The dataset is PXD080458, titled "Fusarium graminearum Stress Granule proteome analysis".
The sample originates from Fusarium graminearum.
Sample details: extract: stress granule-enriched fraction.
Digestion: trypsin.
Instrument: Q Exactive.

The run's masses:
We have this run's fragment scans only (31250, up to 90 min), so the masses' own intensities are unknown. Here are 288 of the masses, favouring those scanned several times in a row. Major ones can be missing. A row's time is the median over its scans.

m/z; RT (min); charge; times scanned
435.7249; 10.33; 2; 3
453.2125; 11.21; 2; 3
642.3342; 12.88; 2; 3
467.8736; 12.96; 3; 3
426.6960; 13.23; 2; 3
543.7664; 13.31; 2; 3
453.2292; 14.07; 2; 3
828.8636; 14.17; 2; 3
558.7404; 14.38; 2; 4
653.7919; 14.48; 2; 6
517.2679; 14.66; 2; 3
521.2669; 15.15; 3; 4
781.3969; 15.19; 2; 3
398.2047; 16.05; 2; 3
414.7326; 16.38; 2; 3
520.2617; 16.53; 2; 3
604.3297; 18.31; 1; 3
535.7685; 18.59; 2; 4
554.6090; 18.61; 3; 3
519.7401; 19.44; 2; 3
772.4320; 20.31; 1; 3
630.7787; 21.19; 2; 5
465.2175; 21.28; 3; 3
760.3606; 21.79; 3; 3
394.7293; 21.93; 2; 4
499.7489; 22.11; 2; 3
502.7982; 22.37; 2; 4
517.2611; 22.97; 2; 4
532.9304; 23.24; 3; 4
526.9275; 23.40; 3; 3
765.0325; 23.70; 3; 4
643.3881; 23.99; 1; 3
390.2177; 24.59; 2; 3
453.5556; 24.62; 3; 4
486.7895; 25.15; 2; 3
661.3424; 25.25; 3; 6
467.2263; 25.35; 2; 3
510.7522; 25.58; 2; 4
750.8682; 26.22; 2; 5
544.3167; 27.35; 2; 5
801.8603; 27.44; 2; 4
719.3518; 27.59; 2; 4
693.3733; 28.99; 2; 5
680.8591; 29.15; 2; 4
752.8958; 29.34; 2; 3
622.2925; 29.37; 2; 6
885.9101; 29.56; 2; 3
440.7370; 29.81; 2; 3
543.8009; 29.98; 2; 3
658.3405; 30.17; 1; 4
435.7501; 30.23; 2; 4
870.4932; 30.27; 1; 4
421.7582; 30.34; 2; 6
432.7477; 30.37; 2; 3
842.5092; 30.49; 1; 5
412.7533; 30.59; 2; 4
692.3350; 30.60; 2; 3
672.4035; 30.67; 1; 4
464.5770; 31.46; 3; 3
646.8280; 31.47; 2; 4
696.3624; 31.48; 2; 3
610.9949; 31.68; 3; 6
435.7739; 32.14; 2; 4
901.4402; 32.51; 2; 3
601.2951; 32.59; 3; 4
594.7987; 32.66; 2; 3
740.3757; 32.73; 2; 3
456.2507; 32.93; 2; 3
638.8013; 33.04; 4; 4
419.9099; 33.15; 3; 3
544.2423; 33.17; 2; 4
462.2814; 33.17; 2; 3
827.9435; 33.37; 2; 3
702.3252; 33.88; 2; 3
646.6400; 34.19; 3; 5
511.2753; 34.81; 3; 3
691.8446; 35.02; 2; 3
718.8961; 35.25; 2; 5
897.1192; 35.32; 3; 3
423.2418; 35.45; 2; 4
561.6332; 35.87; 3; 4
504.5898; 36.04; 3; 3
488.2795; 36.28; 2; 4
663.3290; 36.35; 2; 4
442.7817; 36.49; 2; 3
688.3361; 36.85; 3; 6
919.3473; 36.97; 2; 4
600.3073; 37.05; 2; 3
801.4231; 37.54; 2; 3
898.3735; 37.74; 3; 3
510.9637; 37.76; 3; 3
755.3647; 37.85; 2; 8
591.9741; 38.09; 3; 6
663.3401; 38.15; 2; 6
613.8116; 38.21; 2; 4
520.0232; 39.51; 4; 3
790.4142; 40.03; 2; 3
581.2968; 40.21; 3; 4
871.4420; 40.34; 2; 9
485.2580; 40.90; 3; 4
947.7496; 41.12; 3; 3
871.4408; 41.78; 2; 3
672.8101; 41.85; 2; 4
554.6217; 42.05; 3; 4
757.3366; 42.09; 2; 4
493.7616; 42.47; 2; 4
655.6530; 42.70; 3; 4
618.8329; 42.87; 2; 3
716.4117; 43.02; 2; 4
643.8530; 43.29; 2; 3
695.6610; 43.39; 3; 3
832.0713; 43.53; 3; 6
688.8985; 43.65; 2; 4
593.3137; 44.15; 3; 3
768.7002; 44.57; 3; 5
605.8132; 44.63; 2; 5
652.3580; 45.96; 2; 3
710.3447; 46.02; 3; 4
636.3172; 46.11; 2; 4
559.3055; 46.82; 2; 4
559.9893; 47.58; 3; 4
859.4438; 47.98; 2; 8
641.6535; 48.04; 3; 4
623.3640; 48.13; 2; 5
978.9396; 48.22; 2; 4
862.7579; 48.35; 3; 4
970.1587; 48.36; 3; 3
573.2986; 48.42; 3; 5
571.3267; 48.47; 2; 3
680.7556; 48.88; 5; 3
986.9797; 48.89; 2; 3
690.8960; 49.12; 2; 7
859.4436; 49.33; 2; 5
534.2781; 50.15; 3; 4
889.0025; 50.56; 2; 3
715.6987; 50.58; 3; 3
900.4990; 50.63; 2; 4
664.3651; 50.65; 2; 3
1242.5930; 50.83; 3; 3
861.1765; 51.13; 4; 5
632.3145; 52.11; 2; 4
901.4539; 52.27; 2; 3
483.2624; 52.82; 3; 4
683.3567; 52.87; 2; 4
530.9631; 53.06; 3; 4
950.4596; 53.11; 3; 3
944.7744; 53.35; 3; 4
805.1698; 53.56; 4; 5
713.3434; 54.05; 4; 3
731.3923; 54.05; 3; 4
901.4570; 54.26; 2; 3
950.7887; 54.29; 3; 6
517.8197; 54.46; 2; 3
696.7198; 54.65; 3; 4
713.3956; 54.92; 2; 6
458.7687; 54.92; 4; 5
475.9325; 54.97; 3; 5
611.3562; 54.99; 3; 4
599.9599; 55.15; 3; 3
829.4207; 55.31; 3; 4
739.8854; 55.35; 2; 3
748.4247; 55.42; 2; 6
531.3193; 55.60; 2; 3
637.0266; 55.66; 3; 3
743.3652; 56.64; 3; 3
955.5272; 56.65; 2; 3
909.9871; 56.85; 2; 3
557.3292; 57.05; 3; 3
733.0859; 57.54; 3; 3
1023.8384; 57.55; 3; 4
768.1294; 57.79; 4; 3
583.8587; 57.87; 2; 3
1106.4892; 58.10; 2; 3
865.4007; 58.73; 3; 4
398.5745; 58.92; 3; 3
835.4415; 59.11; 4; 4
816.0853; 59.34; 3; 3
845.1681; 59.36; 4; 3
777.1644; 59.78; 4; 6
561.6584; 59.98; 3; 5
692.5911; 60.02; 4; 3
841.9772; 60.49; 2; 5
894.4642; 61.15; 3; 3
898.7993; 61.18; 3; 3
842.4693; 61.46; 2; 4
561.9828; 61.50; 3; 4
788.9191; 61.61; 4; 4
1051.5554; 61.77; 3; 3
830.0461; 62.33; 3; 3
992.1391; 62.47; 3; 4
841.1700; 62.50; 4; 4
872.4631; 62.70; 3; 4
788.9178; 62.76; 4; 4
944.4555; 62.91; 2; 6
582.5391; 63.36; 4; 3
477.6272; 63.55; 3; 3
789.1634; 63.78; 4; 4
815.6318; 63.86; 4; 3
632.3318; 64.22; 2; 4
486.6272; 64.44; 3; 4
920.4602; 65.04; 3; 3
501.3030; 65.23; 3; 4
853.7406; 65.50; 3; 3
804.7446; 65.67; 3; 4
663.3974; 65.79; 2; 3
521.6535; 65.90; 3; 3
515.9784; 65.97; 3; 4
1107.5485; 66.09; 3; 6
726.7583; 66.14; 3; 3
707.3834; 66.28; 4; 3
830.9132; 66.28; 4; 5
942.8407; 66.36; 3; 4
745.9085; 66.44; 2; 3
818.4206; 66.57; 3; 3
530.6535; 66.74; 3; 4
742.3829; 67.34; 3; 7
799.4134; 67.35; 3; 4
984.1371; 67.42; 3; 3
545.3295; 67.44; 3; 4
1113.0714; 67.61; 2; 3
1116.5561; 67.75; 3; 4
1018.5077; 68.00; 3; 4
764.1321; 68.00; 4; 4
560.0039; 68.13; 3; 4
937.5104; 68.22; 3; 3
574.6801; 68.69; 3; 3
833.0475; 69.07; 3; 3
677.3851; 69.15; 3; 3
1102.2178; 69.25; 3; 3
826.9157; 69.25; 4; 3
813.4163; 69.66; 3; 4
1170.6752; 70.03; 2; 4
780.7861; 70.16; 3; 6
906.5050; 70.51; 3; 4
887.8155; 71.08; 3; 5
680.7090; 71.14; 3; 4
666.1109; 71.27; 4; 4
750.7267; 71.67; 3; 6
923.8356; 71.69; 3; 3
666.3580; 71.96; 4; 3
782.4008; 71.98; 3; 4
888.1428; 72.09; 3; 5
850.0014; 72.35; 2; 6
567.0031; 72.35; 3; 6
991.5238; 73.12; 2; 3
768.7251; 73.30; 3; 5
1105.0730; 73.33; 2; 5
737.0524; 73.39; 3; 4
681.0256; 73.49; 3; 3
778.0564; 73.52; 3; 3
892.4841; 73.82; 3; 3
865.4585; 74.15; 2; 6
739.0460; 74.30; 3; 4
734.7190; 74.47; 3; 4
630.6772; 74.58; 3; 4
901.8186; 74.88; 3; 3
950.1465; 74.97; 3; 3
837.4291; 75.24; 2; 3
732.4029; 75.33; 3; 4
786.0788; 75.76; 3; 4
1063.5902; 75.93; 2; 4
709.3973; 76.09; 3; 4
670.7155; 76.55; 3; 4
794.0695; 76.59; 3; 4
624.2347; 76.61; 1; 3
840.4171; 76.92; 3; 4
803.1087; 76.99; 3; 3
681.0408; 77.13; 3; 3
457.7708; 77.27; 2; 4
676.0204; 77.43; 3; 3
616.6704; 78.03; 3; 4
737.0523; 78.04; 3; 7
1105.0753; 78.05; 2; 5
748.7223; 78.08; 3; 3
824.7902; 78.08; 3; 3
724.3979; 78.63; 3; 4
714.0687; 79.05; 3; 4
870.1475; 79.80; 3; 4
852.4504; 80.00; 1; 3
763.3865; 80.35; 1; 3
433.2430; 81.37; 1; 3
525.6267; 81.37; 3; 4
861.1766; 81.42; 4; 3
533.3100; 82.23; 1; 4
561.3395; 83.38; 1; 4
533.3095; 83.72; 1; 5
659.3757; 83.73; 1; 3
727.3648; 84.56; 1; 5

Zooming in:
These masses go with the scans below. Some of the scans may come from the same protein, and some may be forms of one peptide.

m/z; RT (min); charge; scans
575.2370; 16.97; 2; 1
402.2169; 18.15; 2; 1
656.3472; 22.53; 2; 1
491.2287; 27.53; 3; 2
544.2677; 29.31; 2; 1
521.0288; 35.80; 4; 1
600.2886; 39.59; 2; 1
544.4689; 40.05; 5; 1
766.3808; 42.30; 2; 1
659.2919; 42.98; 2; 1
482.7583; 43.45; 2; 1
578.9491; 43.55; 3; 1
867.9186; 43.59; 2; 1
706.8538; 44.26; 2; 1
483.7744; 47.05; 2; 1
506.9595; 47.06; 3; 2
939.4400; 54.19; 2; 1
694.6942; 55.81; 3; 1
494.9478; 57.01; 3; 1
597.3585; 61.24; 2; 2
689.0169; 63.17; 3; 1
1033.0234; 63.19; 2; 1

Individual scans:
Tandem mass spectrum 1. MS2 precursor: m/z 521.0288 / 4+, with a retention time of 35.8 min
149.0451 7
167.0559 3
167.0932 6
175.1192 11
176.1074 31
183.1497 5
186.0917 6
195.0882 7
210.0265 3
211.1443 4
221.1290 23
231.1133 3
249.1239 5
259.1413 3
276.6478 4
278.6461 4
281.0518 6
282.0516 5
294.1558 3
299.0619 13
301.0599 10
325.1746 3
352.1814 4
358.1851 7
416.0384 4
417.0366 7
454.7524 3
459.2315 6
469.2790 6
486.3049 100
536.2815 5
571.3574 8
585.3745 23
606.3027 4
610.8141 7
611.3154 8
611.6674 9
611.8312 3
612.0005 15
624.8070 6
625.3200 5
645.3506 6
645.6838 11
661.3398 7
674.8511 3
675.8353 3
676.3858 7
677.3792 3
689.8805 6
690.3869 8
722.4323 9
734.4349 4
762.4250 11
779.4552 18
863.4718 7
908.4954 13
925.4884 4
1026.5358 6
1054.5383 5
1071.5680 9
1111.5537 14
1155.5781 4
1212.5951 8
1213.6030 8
Matches: unknown

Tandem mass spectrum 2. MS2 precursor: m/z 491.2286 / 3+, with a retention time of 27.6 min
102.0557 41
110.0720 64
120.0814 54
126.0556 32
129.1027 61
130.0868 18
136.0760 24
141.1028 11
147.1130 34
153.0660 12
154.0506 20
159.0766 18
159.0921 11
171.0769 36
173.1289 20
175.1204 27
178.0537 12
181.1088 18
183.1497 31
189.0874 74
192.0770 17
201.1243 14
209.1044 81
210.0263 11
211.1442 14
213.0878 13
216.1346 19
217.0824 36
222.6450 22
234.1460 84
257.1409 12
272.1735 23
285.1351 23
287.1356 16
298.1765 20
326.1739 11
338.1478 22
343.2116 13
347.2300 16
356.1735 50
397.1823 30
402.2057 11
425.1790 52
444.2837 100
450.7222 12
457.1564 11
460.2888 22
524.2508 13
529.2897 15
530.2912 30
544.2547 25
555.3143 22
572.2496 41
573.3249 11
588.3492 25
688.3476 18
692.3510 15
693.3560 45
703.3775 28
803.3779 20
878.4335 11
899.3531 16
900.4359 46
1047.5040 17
Matches:
  SEAHFPDDEPISK | confident
Protein: 4-hydroxyphenylpyruvate dioxygenase (FUG_LOCUS355963, A0A2H3FGZ3, Gibberella zeae)
Assignments:
444.2837	y4
234.1460	y2
209.1044	AH internal
189.0874	a2
110.0720	Imm-H
129.1027	y1-18
120.0814	Imm-F
425.1790	b4
356.1735	AHF internal
900.4359	y8
102.0557	Imm-E
572.2496	b5
217.0824	b2
147.1130	y1
183.1497	PI-28 internal
397.1823	a4
544.2547	a5
285.1351	HF internal
338.1478	EAH internal
222.6450	y4^2+
555.3143	y5-18
803.3779	y7
298.1765	PIS internal
173.1289	IS-28 internal
216.1346	y2-18
688.3476	y6
181.1088	AH-28 internal
130.0868	y1-17
1047.5040	y9
899.3531	b8
347.2300	y3
201.1243	IS internal
211.1442	PI internal
524.2508	y9^2+
213.0878	PD internal
257.1409	HF-28 internal
450.7222	y8^2+
573.3249	y5
457.1564	PDDE internal

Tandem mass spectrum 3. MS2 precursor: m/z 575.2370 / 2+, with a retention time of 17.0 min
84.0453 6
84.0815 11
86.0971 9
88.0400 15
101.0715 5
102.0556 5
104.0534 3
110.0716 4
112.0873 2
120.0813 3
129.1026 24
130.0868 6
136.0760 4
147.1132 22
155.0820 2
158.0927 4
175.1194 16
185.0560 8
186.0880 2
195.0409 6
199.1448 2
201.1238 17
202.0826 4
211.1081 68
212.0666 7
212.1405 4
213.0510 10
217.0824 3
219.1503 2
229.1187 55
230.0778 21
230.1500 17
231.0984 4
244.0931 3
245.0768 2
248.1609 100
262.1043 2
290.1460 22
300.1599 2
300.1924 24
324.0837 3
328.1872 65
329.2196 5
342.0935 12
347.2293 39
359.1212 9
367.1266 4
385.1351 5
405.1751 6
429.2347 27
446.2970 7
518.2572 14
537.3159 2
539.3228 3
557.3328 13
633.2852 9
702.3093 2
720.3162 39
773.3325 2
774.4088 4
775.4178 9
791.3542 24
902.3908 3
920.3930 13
Matches:
  DNEASDLDDR | confident
Protein: Endosomal/vacuolar adapter protein YPT35 (FUG_LOCUS392074, A0A2H3GJF8, Gibberella zeae)
Assignments:
720.3162	y6
791.3542	y7
290.1460	y2
230.0778	b2
175.1194	y1
88.0400	a1
518.2572	y4
920.3930	y8
342.0935	b3-17
213.0510	b2-17
633.2852	y5
86.0971	Imm-L/I
359.1212	b3
212.0666	b2-18
84.0453	Imm-E-18
405.1751	y3
102.0556	Imm-E
202.0826	a2
158.0927	y1-17
902.3908	y8-18
112.0873	Imm-R-17
702.3093	y6-18

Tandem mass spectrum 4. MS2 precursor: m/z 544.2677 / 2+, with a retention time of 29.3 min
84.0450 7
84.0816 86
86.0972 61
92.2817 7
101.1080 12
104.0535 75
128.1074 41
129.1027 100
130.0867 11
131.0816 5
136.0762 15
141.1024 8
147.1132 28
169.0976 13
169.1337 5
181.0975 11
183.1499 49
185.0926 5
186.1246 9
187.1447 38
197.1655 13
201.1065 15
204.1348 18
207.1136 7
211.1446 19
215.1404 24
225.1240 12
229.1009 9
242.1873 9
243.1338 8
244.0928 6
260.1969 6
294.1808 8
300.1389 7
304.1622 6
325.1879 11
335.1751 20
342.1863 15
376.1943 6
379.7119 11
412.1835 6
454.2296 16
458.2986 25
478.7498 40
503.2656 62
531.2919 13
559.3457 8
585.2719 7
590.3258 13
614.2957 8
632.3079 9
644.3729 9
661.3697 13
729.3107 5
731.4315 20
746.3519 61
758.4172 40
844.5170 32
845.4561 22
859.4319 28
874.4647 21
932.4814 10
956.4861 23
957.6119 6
Matches:
  MPINEPAMGK | confident
Protein: 4-hydroxyphenylpyruvate dioxygenase (FUG_LOCUS355963, A0A2H3FGZ3, Gibberella zeae)
Assignments:
129.1027	y1-18
84.0816	Imm-K-17
104.0535	Imm-M
503.2656	y5
746.3519	y7
86.0972	Imm-L/I
478.7498	y9^2+
859.4319	y8
147.1132	y1
956.4861	y9
335.1751	y3
204.1348	y2
454.2296	PINE internal
342.1863	b3
201.1065	a2
101.1080	Imm-K
325.1879	PIN internal
130.0867	y1-17
632.3079	y6
186.1246	y2-18
229.1009	b2
614.2957	y6-18
84.0450	Imm-E-18
300.1389	PAM internal
585.2719	b5
412.1835	NEPA internal

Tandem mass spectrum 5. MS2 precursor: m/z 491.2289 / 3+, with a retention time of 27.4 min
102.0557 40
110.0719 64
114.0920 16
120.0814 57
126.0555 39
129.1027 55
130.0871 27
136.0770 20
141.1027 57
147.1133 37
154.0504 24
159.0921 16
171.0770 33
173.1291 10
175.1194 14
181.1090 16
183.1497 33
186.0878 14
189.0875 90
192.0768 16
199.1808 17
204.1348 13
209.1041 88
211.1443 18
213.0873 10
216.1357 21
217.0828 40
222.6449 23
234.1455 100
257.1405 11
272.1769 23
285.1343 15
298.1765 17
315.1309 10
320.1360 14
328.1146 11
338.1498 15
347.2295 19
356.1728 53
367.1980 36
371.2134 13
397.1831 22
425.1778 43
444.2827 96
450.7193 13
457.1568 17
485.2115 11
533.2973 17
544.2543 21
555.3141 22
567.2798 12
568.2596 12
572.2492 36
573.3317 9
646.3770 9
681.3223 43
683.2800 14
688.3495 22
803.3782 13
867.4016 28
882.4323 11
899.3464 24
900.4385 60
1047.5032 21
Same precursor as scan 2 and at about the same time. Recurring here: that scan's y4, y4^2+, y5, y6, y7, y8, y8^2+ and y9.
Matches:
  SEAHFPDDEPISK | confident
Protein: 4-hydroxyphenylpyruvate dioxygenase (FUG_LOCUS355963, A0A2H3FGZ3, Gibberella zeae)
Assignments:
234.1455	y2
444.2827	y4
189.0875	a2
209.1041	AH internal
110.0719	Imm-H
900.4385	y8
120.0814	Imm-F
129.1027	y1-18
356.1728	AHF internal
425.1778	b4
217.0828	b2
102.0557	Imm-E
147.1133	y1
572.2492	b5
183.1497	PI-28 internal
130.0871	y1-17
899.3464	b8
222.6449	y4^2+
555.3141	y5-18
397.1831	a4
688.3495	y6
1047.5032	y9
544.2543	a5
216.1357	y2-18
347.2295	y3
211.1443	PI internal
298.1765	PIS internal
457.1568	PDDE internal
181.1090	AH-28 internal
285.1343	HF internal
803.3782	y7
450.7193	y8^2+
328.1146	PDD internal
257.1405	HF-28 internal
882.4323	y8-18
213.0873	PD internal
573.3317	y5
Further peaks fit a co-eluting peptide: IWNAEYGK (2+, m/z 490.75): y2 204.1348, y3 367.1980, y5 567.2798, y6 681.3223, y7 867.4016

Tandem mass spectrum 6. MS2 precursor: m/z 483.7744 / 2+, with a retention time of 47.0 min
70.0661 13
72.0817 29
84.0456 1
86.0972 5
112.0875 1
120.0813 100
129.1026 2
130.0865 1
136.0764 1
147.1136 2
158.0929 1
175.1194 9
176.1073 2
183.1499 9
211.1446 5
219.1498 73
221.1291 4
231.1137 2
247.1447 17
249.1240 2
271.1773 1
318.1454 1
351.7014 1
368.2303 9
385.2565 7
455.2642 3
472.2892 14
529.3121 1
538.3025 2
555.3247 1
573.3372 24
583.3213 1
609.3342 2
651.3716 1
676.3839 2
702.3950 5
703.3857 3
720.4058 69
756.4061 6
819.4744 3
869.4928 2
Matches:
  FVFTSPLR | confident
Protein: 4-hydroxyphenylpyruvate dioxygenase (FUG_LOCUS355963, A0A2H3FGZ3, Gibberella zeae)
Assignments:
120.0813	Imm-F
219.1498	a2
720.4058	y6
72.0817	Imm-V
573.3372	y5
247.1447	b2
472.2892	y4
70.0661	Imm-P
183.1499	PL-28 internal
175.1194	y1
368.2303	y3-17
385.2565	y3
211.1446	PL internal
86.0972	Imm-L/I
702.3950	y6-18
221.1291	FT-28 internal
703.3857	y6-17
819.4744	y7
455.2642	y4-17
249.1240	FT internal
231.1137	FT-18 internal
271.1773	y2-17
158.0929	y1-17
351.7014	y6-18^2+
112.0875	Imm-R-17
555.3247	y5-18

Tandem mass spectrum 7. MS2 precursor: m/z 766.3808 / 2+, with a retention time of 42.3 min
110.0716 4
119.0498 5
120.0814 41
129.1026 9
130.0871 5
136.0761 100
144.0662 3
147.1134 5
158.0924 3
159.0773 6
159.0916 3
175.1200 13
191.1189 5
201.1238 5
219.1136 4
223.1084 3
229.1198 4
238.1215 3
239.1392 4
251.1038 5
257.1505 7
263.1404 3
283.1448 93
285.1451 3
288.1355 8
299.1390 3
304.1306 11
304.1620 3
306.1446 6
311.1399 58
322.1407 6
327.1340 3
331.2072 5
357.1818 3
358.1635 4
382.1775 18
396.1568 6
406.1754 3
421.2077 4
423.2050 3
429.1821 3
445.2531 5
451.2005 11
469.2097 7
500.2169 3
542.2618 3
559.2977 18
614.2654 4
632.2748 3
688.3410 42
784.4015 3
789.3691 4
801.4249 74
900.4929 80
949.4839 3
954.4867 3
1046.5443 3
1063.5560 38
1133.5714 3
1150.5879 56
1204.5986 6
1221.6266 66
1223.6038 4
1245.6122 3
Matches:
  YFASYVIENNGVR | confident
Protein: 4-hydroxyphenylpyruvate dioxygenase (FUG_LOCUS355963, A0A2H3FGZ3, Gibberella zeae)
Assignments:
136.0761	Imm-Y
283.1448	a2
900.4929	y8
801.4249	y7
1221.6266	y11
311.1399	b2
1150.5879	y10
688.3410	y6
120.0814	Imm-F
1063.5560	y9
382.1775	b3
559.2977	y5
175.1200	y1
304.1306	ASY-18 internal
451.2005	b4-18
288.1355	FAS-18 internal
469.2097	b4
306.1446	FAS internal
159.0773	AS internal
322.1407	ASY internal
1204.5986	y11-17
445.2531	y4
251.1038	SY internal
191.1189	FA-28 internal
331.2072	y3
421.2077	ASYV internal
219.1136	FA internal
614.2654	b5-18
223.1084	SY-28 internal
1133.5714	y10-17
632.2748	b5
784.4015	y7-17
158.0924	y1-17
263.1404	YV internal

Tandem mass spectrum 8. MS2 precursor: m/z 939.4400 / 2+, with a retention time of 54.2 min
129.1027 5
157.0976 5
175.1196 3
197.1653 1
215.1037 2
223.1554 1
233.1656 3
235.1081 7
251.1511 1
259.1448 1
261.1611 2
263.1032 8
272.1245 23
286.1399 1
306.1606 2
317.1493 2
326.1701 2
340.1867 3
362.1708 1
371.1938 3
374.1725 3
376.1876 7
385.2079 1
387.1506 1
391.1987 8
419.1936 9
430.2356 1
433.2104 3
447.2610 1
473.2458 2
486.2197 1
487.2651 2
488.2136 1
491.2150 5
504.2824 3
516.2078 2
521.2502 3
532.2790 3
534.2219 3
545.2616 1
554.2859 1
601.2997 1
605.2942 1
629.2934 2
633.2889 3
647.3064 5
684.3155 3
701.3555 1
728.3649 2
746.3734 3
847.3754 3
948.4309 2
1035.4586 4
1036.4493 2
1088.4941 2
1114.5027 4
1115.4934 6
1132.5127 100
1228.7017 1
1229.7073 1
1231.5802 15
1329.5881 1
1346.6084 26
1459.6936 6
Matches:
  GVDFIDVPSTYYTNMR | confident
Protein: 4-hydroxyphenylpyruvate dioxygenase (FUG_LOCUS355963, A0A2H3FGZ3, Gibberella zeae)
Assignments:
1132.5127	y9
1346.6084	y11
272.1245	b3
1231.5802	y10
419.1936	b4
263.1032	DF internal
391.1987	a4
235.1081	DF-28 internal
376.1876	DFI internal
1459.6936	y12
1115.4934	y9-17
647.3064	b6
157.0976	b2
129.1027	a2
491.2150	DFID internal
1035.4586	y8
1114.5027	y9-18
233.1656	FI-28 internal
532.2790	b5
684.3155	y5
847.3754	y6
175.1196	y1
504.2824	a5
746.3734	b7
521.2502	y4
261.1611	FI internal
948.4309	y7
215.1037	VD internal
629.2934	b6-18
728.3649	b7-18
306.1606	y2
362.1708	VDF internal
385.2079	VPST internal
1329.5881	y11-17
286.1399	PST internal

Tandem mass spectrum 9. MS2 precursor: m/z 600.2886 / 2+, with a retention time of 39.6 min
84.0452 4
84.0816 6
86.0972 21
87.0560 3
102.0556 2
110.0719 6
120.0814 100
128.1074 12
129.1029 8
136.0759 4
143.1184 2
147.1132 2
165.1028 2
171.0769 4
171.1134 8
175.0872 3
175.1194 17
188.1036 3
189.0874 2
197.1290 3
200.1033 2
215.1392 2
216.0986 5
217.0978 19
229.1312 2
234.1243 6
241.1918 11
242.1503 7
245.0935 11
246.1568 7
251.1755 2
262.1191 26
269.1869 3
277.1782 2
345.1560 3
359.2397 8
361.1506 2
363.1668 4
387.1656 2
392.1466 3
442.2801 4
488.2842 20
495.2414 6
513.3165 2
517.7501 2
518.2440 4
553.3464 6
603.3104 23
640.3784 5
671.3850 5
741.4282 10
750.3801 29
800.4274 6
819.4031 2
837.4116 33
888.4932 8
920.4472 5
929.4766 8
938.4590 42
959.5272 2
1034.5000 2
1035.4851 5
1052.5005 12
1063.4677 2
Matches:
  FNTSFDEIAR | confident
Protein: LysM domain-containing protein (FUG_LOCUS145086, A0A2H3GQ12, Gibberella zeae)
Assignments:
120.0814	Imm-F
938.4590	y8
837.4116	y7
750.3801	y6
262.1191	b2
603.3104	y5
86.0972	Imm-L/I
488.2842	y4
175.1194	y1
1052.5005	y9
245.0935	b2-17
359.2397	y3
246.1568	y2
234.1243	a2
216.0986	NT internal
1035.4851	y9-17
920.4472	y8-18
84.0452	Imm-E-18
171.0769	TS-18 internal
518.2440	y9-17^2+
363.1668	b3
188.1036	NT-28 internal
345.1560	b3-18
392.1466	FDE internal
87.0560	Imm-N
517.7501	y9-18^2+
1034.5000	y9-18
102.0556	Imm-E
189.0874	TS internal
229.1312	y2-17
819.4031	y7-18
Further peaks fit a co-eluting peptide: LGAAFTSPPIAR (2+, m/z 600.84): b2 171.1134, b3 242.1503, y5 553.3464, y6 640.3784, y7 741.4282, y8 888.4932, y9 959.5272

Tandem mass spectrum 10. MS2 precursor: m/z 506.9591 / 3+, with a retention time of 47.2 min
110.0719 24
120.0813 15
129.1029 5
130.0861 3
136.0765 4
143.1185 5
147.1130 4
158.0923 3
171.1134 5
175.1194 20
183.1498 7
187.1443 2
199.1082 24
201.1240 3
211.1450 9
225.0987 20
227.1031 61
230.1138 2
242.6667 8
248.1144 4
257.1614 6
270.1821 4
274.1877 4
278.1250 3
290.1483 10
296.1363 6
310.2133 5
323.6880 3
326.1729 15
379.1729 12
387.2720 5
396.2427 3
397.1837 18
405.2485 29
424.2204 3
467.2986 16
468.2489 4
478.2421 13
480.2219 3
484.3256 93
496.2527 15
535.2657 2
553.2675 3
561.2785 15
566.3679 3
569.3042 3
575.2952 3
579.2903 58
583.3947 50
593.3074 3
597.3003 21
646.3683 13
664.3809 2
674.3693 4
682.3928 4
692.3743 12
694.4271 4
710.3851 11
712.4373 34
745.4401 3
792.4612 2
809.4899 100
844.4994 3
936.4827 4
Matches:
  HSATVTLPEVPLVR | confident
Protein: 4-hydroxyphenylpyruvate dioxygenase (FUG_LOCUS355963, A0A2H3FGZ3, Gibberella zeae)
Assignments:
809.4899	y7
484.3256	y4
227.1031	PE internal
579.2903	b6-18
583.3947	y5
712.4373	y6
405.2485	y7^2+
199.1082	PE-28 internal
110.0719	Imm-H
597.3003	b6
175.1194	y1
225.0987	b2
397.1837	b4
467.2986	y4-17
496.2527	b5
326.1729	PEV internal
478.2421	b5-18
692.3743	b7-18
379.1729	b4-18
710.3851	b7
290.1483	b6-18^2+
211.1450	LP internal
242.6667	y4^2+
183.1498	LP-28 internal
296.1363	b3
257.1614	y2-17
387.2720	y3
310.2133	VPL internal
936.4827	b9
274.1877	y2
682.3928	a7
694.4271	y6-18
201.1240	TV internal
569.3042	a6
278.1250	b3-18
566.3679	y5-17
158.0923	y1-17
396.2427	y7-18^2+
792.4612	y7-17

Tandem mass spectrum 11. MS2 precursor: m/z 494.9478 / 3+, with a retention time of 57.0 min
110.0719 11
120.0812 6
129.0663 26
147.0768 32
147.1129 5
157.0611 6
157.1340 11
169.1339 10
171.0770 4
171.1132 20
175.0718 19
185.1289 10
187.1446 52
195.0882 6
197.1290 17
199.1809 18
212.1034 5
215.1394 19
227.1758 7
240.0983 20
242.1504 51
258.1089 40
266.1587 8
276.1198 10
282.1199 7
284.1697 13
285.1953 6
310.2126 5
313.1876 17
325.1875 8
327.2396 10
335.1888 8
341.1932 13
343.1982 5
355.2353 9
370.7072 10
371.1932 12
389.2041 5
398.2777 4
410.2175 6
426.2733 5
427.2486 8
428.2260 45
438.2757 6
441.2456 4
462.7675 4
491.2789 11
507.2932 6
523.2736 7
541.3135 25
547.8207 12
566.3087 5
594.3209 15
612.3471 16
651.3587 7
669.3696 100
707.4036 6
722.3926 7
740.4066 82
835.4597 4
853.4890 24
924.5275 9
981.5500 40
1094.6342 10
Matches:
  SSTIIGALAGAISGHK | confident
Protein: LysM domain-containing protein (FUG_LOCUS145086, A0A2H3GQ12, Gibberella zeae)
Assignments:
669.3696	y7
740.4066	y8
187.1446	TI-28 internal
242.1504	IGA internal
428.2260	y4
981.5500	y11
258.1089	b3-18
147.0768	a2
129.0663	GA internal
541.3135	y5
853.4890	y9
171.1132	IG internal
215.1394	TI internal
175.0718	b2
199.1809	II-28 internal
313.1876	GALA internal
197.1290	TI-18 internal
612.3471	y6
284.1697	y2
341.1932	y3
371.1932	b4-18
547.8207	y12^2+
157.1340	AL-28 internal
491.2789	y11^2+
110.0719	Imm-H
1094.6342	y12
370.7072	y8^2+
276.1198	b3
185.1289	AL internal
355.2353	IIGA internal
924.5275	y10
427.2486	y9^2+
335.1888	y7^2+
282.1199	SGH internal
227.1758	II internal
722.3926	y8-18
651.3587	y7-18
157.0611	b2-18
195.0882	GH internal
410.2175	y4-18
147.1129	y1
389.2041	b4
462.7675	y10^2+

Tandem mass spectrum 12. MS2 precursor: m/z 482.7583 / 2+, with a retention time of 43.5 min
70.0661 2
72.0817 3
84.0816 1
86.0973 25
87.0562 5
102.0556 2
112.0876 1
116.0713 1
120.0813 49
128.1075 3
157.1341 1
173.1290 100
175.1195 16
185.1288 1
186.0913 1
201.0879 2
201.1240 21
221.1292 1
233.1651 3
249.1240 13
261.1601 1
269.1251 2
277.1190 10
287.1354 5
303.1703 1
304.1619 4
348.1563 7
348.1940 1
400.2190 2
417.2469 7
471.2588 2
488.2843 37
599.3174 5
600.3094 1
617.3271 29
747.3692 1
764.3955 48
Matches:
  SLFEAIER | confident
Protein: 4-hydroxyphenylpyruvate dioxygenase (FUG_LOCUS355963, A0A2H3FGZ3, Gibberella zeae)
Assignments:
173.1290	a2
120.0813	Imm-F
764.3955	y6
488.2843	y4
617.3271	y5
86.0973	Imm-L/I
201.1240	b2
175.1195	y1
249.1240	FE-28 internal
277.1190	FE internal
348.1563	FEA internal
417.2469	y3
287.1354	y2-17
599.3174	y5-18
304.1619	y2
233.1651	LF-28 internal
471.2588	y4-17
400.2190	y3-17
102.0556	Imm-E
201.0879	EA internal
348.1940	b3
185.1288	AI internal
261.1601	LF internal
747.3692	y6-17
157.1341	AI-28 internal
112.0876	Imm-R-17

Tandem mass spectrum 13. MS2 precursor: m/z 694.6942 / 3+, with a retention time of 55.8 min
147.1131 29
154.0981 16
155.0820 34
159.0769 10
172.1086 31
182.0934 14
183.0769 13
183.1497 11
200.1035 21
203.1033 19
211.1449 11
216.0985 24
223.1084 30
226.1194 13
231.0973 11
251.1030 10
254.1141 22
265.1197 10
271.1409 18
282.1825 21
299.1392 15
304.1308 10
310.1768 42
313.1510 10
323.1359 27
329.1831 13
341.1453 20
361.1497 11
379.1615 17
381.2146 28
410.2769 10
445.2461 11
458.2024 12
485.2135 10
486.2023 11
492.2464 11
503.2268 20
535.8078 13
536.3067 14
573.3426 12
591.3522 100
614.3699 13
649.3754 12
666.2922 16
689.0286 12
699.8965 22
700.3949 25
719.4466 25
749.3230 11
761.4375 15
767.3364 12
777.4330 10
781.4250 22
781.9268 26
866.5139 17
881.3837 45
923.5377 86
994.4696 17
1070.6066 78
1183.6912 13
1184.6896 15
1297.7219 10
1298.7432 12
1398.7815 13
Matches:
  QAASYYTNLFGFKPIAYK | confident
Protein: 4-hydroxyphenylpyruvate dioxygenase (FUG_LOCUS355963, A0A2H3FGZ3, Gibberella zeae)
Assignments:
591.3522	y5
923.5377	y8
1070.6066	y9
881.3837	b8-18
310.1768	y2
172.1086	a2
223.1084	SY-28 internal
147.1131	y1
381.2146	y3
781.9268	y13^2+ iso1
700.3949	y12^2+ iso1
719.4466	y6
216.0985	TN internal
699.8965	y12^2+
254.1141	b3-17
781.4250	y13^2+
282.1825	PIA internal
200.1035	b2
503.2268	b5-18
341.1453	b4-17
271.1409	b3
994.4696	b9-18
379.1615	YTN internal
866.5139	y7
666.2922	b6-18
1184.6896	y10 iso1
182.0934	b2-18
536.3067	y9^2+ iso1
1183.6912	y10
329.1831	TNL internal
183.0769	b2-17
1398.7815	y12
535.8078	y9^2+
649.3754	y11^2+
767.3364	b7-18
492.2464	YTNL internal
361.1497	YTN-18 internal
183.1497	PI-28 internal
211.1449	PI internal
445.2461	PIAY internal
410.2769	KPIA internal
265.1197	YT internal
159.0769	AS internal
251.1030	SY internal

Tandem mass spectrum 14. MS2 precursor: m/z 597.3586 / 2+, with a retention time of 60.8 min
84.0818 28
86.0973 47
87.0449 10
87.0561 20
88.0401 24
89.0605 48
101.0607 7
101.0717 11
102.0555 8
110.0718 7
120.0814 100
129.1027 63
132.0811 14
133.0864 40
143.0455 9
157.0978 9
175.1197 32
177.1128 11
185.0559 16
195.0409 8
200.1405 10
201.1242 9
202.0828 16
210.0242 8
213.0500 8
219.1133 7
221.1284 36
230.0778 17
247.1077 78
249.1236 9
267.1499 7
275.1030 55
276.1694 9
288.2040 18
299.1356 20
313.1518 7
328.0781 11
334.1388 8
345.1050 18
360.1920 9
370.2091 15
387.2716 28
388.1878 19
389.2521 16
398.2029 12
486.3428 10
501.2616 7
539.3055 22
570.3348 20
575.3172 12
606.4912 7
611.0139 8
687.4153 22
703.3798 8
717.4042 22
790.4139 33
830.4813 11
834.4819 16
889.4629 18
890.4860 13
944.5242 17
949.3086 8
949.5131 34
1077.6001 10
Matches: no reliable match
Seems to contain ions of: DNDAFFKDFSNVVLR (3+, m/z 596.30): y1 175.1197, b2 230.0778, y2 288.2040, b3 345.1050, y3 387.2716, y4 486.3428, y6 687.4153, y7 834.4819, y8 949.5131, y9 1077.6001

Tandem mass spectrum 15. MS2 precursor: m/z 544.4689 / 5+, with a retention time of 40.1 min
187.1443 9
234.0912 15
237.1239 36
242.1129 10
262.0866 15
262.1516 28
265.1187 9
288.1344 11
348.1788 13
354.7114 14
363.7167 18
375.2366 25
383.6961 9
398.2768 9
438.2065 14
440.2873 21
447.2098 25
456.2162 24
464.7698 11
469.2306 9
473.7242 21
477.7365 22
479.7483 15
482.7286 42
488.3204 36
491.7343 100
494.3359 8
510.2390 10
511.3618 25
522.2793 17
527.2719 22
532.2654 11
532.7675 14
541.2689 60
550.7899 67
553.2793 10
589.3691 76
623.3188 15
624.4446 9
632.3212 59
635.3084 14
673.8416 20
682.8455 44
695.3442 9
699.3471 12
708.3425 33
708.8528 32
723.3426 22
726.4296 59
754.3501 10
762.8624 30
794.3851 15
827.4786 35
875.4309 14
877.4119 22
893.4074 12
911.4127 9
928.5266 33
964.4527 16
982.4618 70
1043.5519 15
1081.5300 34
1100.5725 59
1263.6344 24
Matches:
  DKEHGGVSTAVIC(+57.02)TYGDTTHTLISR | confident
Protein: 4-hydroxyphenylpyruvate dioxygenase (FUG_LOCUS355963, A0A2H3FGZ3, Gibberella zeae)
Assignments:
491.7343	b10^2+
589.3691	y5
982.4618	b10
550.7899	y10^2+
541.2689	b11^2+
632.3212	y11^2+
726.4296	y6
1100.5725	y10
682.8455	y12^2+
482.7286	b10-18^2+
237.1239	TY-28 internal
488.3204	y4
827.4786	y7
1081.5300	b11
928.5266	y8
762.8624	y13^2+
262.1516	y2
447.2098	b9-18^2+
375.2366	y3
1263.6344	y11
456.2162	b9^2+
723.3426	b7
673.8416	y12-18^2+
363.7167	y6^2+
522.2793	y9^2+
964.4527	b10-18
262.0866	C(+57.02)T internal
1043.5519	y9
234.0912	C(+57.02)T-28 internal
623.3188	y11-18^2+
532.7675	b11-18^2+ iso1
354.7114	y6-18^2+
893.4074	b9-18
532.2654	b11-18^2+
464.7698	y8^2+
754.3501	y13-17^2+
265.1187	TY internal
695.3442	a7

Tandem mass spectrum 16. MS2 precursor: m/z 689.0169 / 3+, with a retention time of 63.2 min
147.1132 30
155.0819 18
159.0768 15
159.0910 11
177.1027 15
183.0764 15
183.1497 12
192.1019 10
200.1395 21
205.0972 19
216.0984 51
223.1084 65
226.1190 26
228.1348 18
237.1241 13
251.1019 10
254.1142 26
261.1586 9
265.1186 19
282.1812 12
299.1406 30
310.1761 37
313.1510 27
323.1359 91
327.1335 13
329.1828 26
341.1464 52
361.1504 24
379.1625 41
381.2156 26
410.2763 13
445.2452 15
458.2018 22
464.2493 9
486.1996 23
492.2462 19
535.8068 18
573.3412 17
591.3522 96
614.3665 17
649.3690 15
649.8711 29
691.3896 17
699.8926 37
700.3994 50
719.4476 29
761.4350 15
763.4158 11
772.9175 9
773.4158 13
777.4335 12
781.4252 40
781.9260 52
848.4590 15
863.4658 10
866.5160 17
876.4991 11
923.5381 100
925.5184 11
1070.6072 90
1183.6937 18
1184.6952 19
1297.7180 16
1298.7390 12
Compared with scan 13, the neutral mass is about 17.03 Da lighter. Recurring here: scan 13's y7, y8, y9, y9^2+, y10, y11^2+, y12^2+ and y13^2+. Moved by the same mass: scan 13's b2 to 183.0764, b3 to 254.1142.
Matches:
  (-17.03)-QAASYYTNLFGFKPIAYK | confident
Protein: 4-hydroxyphenylpyruvate dioxygenase (FUG_LOCUS355963, A0A2H3FGZ3, Gibberella zeae)
Assignments:
923.5381	y8
591.3522	y5
323.1359	b4-18
1070.6072	y9
223.1084	SY-28 internal
341.1464	b4
781.9260	y13^2+ iso1
216.0984	TN internal
700.3994	y12^2+ iso1
379.1625	YTN internal
781.4252	y13^2+
699.8926	y12^2+
310.1761	y2
299.1406	YY-28 internal
147.1132	y1
719.4476	y6
313.1510	a4
381.2156	y3
329.1828	TNL internal
226.1190	a3
254.1142	b3
361.1504	YTN-18 internal
486.1996	b5-18
200.1395	NL-28 internal
265.1186	YT internal
205.0972	FG internal
492.2462	YTNL internal
1184.6952	y10 iso1
535.8068	y9^2+
228.1348	NL internal
155.0819	a2
1183.6937	y10
866.5160	y7
649.3690	y11^2+
183.0764	b2
159.0768	AS internal
445.2452	PIAY internal
177.1027	FG-28 internal
773.4158	y13-17^2+ iso1
410.2763	KPIA internal
327.1335	YY internal
237.1241	YT-28 internal
282.1812	PIA internal
251.1019	SY internal
261.1586	LF internal
772.9175	y13-17^2+

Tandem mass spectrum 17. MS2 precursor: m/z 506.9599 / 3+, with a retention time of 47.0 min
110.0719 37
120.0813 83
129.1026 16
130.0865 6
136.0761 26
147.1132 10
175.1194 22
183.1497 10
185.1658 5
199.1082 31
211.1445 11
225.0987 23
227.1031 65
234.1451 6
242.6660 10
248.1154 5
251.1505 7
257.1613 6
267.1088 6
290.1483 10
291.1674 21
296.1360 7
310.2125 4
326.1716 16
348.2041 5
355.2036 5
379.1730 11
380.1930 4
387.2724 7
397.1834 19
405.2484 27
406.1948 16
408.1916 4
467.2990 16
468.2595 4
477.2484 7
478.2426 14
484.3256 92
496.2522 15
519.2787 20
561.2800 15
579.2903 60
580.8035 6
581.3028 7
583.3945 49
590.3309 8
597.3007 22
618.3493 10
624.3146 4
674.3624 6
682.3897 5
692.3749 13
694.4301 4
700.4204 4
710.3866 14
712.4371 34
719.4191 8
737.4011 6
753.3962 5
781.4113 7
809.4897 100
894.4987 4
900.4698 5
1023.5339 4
Same precursor as scan 10 and at about the same time. The peaks in common include scan 10's y1, y3, y4, y4^2+, y5, y6, y7 and y7^2+.
Matches:
  HSATVTLPEVPLVR | confident
Protein: 4-hydroxyphenylpyruvate dioxygenase (FUG_LOCUS355963, A0A2H3FGZ3, Gibberella zeae)
Assignments:
809.4897	y7
484.3256	y4
227.1031	PE internal
579.2903	b6-18
583.3945	y5
110.0719	Imm-H
712.4371	y6
199.1082	PE-28 internal
405.2484	y7^2+
225.0987	b2
597.3007	b6
175.1194	y1
397.1834	b4
326.1716	PEV internal
467.2990	y4-17
496.2522	b5
478.2426	b5-18
710.3866	b7
692.3749	b7-18
379.1730	b4-18
211.1445	LP internal
290.1483	b6-18^2+
183.1497	LP-28 internal
242.6660	y4^2+
387.2724	y3
296.1360	b3
257.1613	y2-17
682.3897	a7
310.2125	VPL internal
468.2595	a5
694.4301	y6-18

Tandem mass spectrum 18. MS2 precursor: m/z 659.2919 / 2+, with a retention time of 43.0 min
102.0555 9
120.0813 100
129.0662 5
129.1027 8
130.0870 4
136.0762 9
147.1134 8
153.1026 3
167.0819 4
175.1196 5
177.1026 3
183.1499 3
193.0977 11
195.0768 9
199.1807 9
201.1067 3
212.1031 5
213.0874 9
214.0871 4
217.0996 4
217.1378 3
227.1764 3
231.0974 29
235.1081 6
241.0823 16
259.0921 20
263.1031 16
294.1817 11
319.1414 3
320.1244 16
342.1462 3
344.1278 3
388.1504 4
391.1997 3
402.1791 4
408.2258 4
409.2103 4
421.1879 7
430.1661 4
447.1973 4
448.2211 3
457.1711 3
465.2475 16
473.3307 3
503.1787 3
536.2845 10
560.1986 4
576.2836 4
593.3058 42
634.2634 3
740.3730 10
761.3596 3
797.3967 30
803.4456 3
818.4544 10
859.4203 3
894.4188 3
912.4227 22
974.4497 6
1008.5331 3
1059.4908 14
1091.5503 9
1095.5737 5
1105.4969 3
Matches:
  EEFDGFGAGNFK | confident
Protein: 4-hydroxyphenylpyruvate dioxygenase (FUG_LOCUS355963, A0A2H3FGZ3, Gibberella zeae)
Assignments:
120.0813	Imm-F
593.3058	y6
797.3967	y8
231.0974	a2
912.4227	y9
259.0921	b2
263.1031	FD internal
465.2475	y4
320.1244	FDG internal
241.0823	b2-18
1059.4908	y10
294.1817	y2
536.2845	y5
740.3730	y7
102.0555	a1
129.1027	y1-18
147.1134	y1
235.1081	FD-28 internal
129.0662	GA internal
408.2258	y3
388.1504	b3-18
576.2836	y6-17
560.1986	b5-18
130.0870	y1-17
391.1997	y3-17
503.1787	b4-18
319.1414	GNF internal
894.4188	y9-18
448.2211	y4-17

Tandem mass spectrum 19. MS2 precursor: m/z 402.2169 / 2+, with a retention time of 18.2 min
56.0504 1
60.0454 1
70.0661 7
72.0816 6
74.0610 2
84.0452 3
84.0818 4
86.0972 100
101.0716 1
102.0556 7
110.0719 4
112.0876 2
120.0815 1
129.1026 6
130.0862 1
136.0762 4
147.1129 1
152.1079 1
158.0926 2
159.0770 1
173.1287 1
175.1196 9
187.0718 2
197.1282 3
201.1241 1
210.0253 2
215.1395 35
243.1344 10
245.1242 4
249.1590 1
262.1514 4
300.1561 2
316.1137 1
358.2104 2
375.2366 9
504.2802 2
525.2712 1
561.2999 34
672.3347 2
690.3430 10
Matches:
  LEGELSR | confident
Protein: LysM domain-containing protein (FUG_LOCUS145086, A0A2H3GQ12, Gibberella zeae)
Assignments:
86.0972	Imm-L/I
215.1395	a2
561.2999	y5
690.3430	y6
243.1344	b2
175.1196	y1
375.2366	y3
102.0556	Imm-E
245.1242	y2-17
262.1514	y2
84.0452	Imm-E-18
358.2104	y3-17
187.0718	EG internal
158.0926	y1-17
504.2802	y4
300.1561	b3
672.3347	y6-18
112.0876	Imm-R-17
173.1287	LS-28 internal
201.1241	LS internal
159.0770	EG-28 internal
316.1137	EGE internal
60.0454	Imm-S

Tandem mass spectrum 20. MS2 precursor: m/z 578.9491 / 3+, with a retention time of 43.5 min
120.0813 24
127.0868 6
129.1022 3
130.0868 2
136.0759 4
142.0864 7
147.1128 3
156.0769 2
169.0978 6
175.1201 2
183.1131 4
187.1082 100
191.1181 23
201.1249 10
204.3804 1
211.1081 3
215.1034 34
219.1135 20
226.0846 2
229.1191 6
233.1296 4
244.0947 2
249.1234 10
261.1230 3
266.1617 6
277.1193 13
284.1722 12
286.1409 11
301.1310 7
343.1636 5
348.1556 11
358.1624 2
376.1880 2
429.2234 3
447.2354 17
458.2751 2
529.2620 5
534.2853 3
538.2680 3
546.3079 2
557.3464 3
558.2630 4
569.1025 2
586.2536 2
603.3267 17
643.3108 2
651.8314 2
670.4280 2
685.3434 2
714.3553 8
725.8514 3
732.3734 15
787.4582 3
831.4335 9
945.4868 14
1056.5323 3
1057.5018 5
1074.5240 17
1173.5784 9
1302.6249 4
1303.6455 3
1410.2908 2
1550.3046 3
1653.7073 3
Matches:
  DVAFEVENVEGVYHK | confident
Protein: 4-hydroxyphenylpyruvate dioxygenase (FUG_LOCUS355963, A0A2H3FGZ3, Gibberella zeae)
Assignments:
187.1082	a2
215.1034	b2
120.0813	Imm-F
191.1181	AF-28 internal
219.1135	AF internal
603.3267	y5
1074.5240	y9
447.2354	y3
732.3734	y6
945.4868	y8
277.1193	FE internal
284.1722	y2
286.1409	b3
348.1556	AFE internal
249.1234	FE-28 internal
201.1249	EV-28 internal
831.4335	y7
1173.5784	y10
714.3553	y6-18
301.1310	YH internal
266.1617	y2-18
229.1191	EV internal
1057.5018	y9-17
343.1636	VEN internal
136.0759	Imm-Y
1302.6249	y11
211.1081	EV-18 internal
429.2234	y3-18
129.1022	y1-18
147.1128	y1
244.0947	EN internal
643.3108	b6-18
546.3079	y4
130.0868	y1-17
376.1880	FEV internal
651.8314	y11^2+
358.1624	EVE internal
226.0846	EN-18 internal

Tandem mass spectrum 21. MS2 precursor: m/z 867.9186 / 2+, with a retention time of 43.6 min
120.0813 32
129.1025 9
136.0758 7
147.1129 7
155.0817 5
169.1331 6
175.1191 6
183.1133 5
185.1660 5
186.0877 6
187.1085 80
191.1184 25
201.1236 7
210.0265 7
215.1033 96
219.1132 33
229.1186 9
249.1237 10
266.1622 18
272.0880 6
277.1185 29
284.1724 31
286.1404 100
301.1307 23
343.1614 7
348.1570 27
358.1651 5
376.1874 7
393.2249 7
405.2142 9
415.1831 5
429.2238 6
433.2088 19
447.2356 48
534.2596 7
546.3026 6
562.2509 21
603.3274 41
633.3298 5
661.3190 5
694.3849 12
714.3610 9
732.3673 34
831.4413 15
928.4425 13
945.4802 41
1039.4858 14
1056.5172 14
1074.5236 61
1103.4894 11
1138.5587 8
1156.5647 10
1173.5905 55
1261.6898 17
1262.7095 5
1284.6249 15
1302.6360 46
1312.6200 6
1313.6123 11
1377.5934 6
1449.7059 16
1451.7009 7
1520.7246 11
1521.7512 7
Same neutral mass as scan 20, at another charge and at about the same time. Shared peaks include scan 20's y4, y5, y6, y7, y8, y9, y10 and y11.
Matches:
  DVAFEVENVEGVYHK | confident
Protein: 4-hydroxyphenylpyruvate dioxygenase (FUG_LOCUS355963, A0A2H3FGZ3, Gibberella zeae)
Assignments:
286.1404	b3
215.1033	b2
187.1085	a2
1074.5236	y9
1173.5905	y10
447.2356	y3
1302.6360	y11
945.4802	y8
603.3274	y5
732.3673	y6
219.1132	AF internal
120.0813	Imm-F
284.1724	y2
277.1185	FE internal
348.1570	AFE internal
191.1184	AF-28 internal
301.1307	YH internal
562.2509	b5
433.2088	b4
266.1622	y2-18
1449.7059	y12
1284.6249	y11-18
831.4413	y7
1056.5172	y9-18
249.1237	FE-28 internal
1156.5647	y10-17
129.1025	y1-18
714.3610	y6-18
405.2142	a4
229.1186	EV internal
343.1614	VEN internal
201.1236	EV-28 internal
147.1129	y1
376.1874	FEV internal
534.2596	a5
136.0758	Imm-Y
429.2238	y3-18
546.3026	y4
661.3190	b6
633.3298	a6

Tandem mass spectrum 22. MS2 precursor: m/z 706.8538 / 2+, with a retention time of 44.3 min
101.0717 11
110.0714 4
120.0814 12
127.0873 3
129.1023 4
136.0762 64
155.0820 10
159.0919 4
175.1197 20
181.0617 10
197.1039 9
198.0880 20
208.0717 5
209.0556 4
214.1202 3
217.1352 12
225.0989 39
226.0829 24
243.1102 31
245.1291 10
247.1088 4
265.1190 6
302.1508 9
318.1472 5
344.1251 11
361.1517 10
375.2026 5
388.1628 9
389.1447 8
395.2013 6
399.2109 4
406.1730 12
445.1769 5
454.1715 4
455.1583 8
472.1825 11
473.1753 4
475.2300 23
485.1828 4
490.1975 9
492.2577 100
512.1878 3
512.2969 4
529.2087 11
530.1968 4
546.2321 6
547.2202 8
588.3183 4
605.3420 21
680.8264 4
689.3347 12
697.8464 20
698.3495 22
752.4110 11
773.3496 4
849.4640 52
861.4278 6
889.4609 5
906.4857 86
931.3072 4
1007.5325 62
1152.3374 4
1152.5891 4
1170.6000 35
Matches:
  QNYTGPFLPGYR | confident
Protein: 4-hydroxyphenylpyruvate dioxygenase (FUG_LOCUS355963, A0A2H3FGZ3, Gibberella zeae)
Assignments:
492.2577	y4
906.4857	y8
136.0762	Imm-Y
1007.5325	y9
849.4640	y7
225.0989	b2-18
1170.6000	y10
243.1102	b2
226.0829	b2-17
475.2300	y4-17
698.3495	precursor-18^2+ iso1
605.3420	y5
175.1197	y1
697.8464	precursor-18^2+
217.1352	PF-28 internal
406.1730	b3
120.0814	Imm-F
752.4110	y6
101.0717	a1
245.1291	PF internal
155.0820	GP internal
490.1975	b4-17
302.1508	GPF internal
388.1628	b3-18
389.1447	b3-17
547.2202	b5-17
546.2321	b5-18
395.2013	y3
265.1190	YT internal
889.4609	y8-17
318.1472	PGY internal
1152.5891	y10-18
247.1088	YT-18 internal
588.3183	y5-17
127.0873	GP-28 internal

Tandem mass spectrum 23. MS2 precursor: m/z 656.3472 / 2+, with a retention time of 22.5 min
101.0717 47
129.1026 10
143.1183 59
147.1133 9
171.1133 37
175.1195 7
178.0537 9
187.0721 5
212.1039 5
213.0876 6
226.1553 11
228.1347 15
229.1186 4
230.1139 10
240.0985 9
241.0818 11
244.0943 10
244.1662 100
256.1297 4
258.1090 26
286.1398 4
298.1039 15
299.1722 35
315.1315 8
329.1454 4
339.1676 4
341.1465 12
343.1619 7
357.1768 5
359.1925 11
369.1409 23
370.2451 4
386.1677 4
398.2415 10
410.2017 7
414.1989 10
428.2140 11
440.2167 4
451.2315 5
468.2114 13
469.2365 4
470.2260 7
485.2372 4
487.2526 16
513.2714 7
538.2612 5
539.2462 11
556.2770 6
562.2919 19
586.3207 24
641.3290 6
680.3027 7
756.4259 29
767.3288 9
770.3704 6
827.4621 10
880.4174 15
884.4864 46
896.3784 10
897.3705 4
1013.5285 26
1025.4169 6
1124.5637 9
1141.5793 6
Matches:
  AVQEGAVAVQDPK | confident
Protein: 4-hydroxyphenylpyruvate dioxygenase (FUG_LOCUS355963, A0A2H3FGZ3, Gibberella zeae)
Assignments:
244.1662	y2
143.1183	a2
101.0717	Imm-Q
884.4864	y9
171.1133	b2
299.1722	b3
756.4259	y7
258.1090	QE internal
1013.5285	y10
586.3207	y5
562.2919	y11-18^2+
487.2526	y4
228.1347	VQ internal
468.2114	b5-17
341.1465	QDP internal
359.1925	y3
539.2462	b6-17
428.2140	b4
226.1553	y2-18
230.1139	QE-28 internal
398.2415	VAVQ internal
244.0943	QD internal
414.1989	VQEG internal
827.4621	y8
129.1026	y1-18
1124.5637	y11-17
147.1133	y1
240.0985	QE-18 internal
315.1315	QEG internal
410.2017	b4-18
470.2260	y4-17
343.1619	VQD internal
1141.5793	y11
556.2770	b6
213.0876	DP internal
357.1768	VQE internal
187.0721	EG internal
538.2612	b6-18
485.2372	b5
386.1677	QEGA internal
469.2365	y4-18
440.2167	VQDP internal
339.1676	VQE-18 internal

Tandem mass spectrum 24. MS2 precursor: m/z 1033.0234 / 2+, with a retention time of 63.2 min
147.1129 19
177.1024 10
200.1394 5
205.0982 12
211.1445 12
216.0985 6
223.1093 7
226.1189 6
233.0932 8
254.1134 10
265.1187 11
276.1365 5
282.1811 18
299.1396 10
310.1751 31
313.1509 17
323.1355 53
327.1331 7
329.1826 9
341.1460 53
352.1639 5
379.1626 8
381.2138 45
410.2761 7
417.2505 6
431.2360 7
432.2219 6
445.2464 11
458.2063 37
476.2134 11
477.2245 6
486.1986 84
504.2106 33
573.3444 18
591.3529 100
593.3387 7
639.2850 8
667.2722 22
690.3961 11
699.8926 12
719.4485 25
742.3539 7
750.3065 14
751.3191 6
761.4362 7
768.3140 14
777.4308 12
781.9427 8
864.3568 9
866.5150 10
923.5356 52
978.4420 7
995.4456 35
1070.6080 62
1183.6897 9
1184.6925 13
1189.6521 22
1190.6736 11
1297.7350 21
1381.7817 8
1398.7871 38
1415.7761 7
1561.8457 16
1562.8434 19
The same neutral mass as scan 16, in a different charge state and at about the same time. The peaks in common include scan 16's y3, y5, y6, y7, y8, y9, y10 and y12^2+.
Matches:
  (-17.03)-QAASYYTNLFGFKPIAYK | confident
Protein: 4-hydroxyphenylpyruvate dioxygenase (FUG_LOCUS355963, A0A2H3FGZ3, Gibberella zeae)
Assignments:
591.3529	y5
486.1986	b5-18
1070.6080	y9
323.1355	b4-18
341.1460	b4
923.5356	y8
381.2138	y3
1398.7871	y12
995.4456	b9
504.2106	b5
310.1751	y2
719.4485	y6
667.2722	b6
1297.7350	y11
147.1129	y1
1562.8434	y13 iso1
282.1811	PIA internal
313.1509	a4
1561.8457	y13
750.3065	b7-18
768.3140	b7
205.0982	FG internal
699.8926	y12^2+
211.1445	PI internal
445.2464	PIAY internal
476.2134	a5
265.1187	YT internal
299.1396	YY-28 internal
254.1134	b3
866.5150	y7
177.1024	FG-28 internal
329.1826	TNL internal
1183.6897	y10
864.3568	b8-18
379.1626	YTN internal
327.1331	YY internal
410.2761	KPIA internal
226.1189	a3
216.0985	TN internal
432.2219	NLFG internal
352.1639	FGF internal

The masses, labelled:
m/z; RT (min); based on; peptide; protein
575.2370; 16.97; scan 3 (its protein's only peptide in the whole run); DNEASDLDDR; Endosomal/vacuolar adapter protein YPT35 (A0A2H3GJF8) (rests on one peptide)
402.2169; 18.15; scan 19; LEGELSR; LysM domain-containing protein (A0A2H3GQ12)
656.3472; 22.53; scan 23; AVQEGAVAVQDPK; 4-hydroxyphenylpyruvate dioxygenase (A0A2H3FGZ3)
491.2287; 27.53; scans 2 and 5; SEAHFPDDEPISK; 4-hydroxyphenylpyruvate dioxygenase (A0A2H3FGZ3)
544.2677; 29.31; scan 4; MPINEPAMGK; 4-hydroxyphenylpyruvate dioxygenase (A0A2H3FGZ3)
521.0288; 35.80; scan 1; unknown; -
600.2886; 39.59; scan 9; FNTSFDEIAR; LysM domain-containing protein (A0A2H3GQ12)
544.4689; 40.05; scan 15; DKEHGGVSTAVIC(+57.02)TYGDTTHTLISR; 4-hydroxyphenylpyruvate dioxygenase (A0A2H3FGZ3)
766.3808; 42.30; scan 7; YFASYVIENNGVR; 4-hydroxyphenylpyruvate dioxygenase (A0A2H3FGZ3)
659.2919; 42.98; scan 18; EEFDGFGAGNFK; 4-hydroxyphenylpyruvate dioxygenase (A0A2H3FGZ3)
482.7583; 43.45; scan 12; SLFEAIER; 4-hydroxyphenylpyruvate dioxygenase (A0A2H3FGZ3)
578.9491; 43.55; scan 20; DVAFEVENVEGVYHK; 4-hydroxyphenylpyruvate dioxygenase (A0A2H3FGZ3)
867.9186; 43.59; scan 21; DVAFEVENVEGVYHK; 4-hydroxyphenylpyruvate dioxygenase (A0A2H3FGZ3)
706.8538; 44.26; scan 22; QNYTGPFLPGYR; 4-hydroxyphenylpyruvate dioxygenase (A0A2H3FGZ3)
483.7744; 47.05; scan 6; FVFTSPLR; 4-hydroxyphenylpyruvate dioxygenase (A0A2H3FGZ3)
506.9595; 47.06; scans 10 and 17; HSATVTLPEVPLVR; 4-hydroxyphenylpyruvate dioxygenase (A0A2H3FGZ3)
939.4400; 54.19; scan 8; GVDFIDVPSTYYTNMR; 4-hydroxyphenylpyruvate dioxygenase (A0A2H3FGZ3)
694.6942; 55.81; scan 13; QAASYYTNLFGFKPIAYK; 4-hydroxyphenylpyruvate dioxygenase (A0A2H3FGZ3)
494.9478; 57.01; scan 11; SSTIIGALAGAISGHK; LysM domain-containing protein (A0A2H3GQ12)
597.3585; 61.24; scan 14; unknown; -
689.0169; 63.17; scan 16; (-17.03)-QAASYYTNLFGFKPIAYK; 4-hydroxyphenylpyruvate dioxygenase (A0A2H3FGZ3)
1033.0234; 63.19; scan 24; (-17.03)-QAASYYTNLFGFKPIAYK; 4-hydroxyphenylpyruvate dioxygenase (A0A2H3FGZ3)

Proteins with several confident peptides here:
- Scans 2, 4, 5, 6, 7, 8, 10, 12, 13, 15, 16, 17, 18, 20, 21, 22, 23 and 24: 13 peptides of 4-hydroxyphenylpyruvate dioxygenase (FUG_LOCUS355963, A0A2H3FGZ3, Gibberella zeae). These scans cover residues 56-73, 81-114, 136-163, 167-203, 208-221, 279-288, 326-341 and 397-416 of its 424 residues.
- Scans 9, 11 and 19: 3 peptides of LysM domain-containing protein (FUG_LOCUS145086, A0A2H3GQ12, Gibberella zeae). These scans cover residues 142-157, 318-327 and 372-378 of its 403 residues.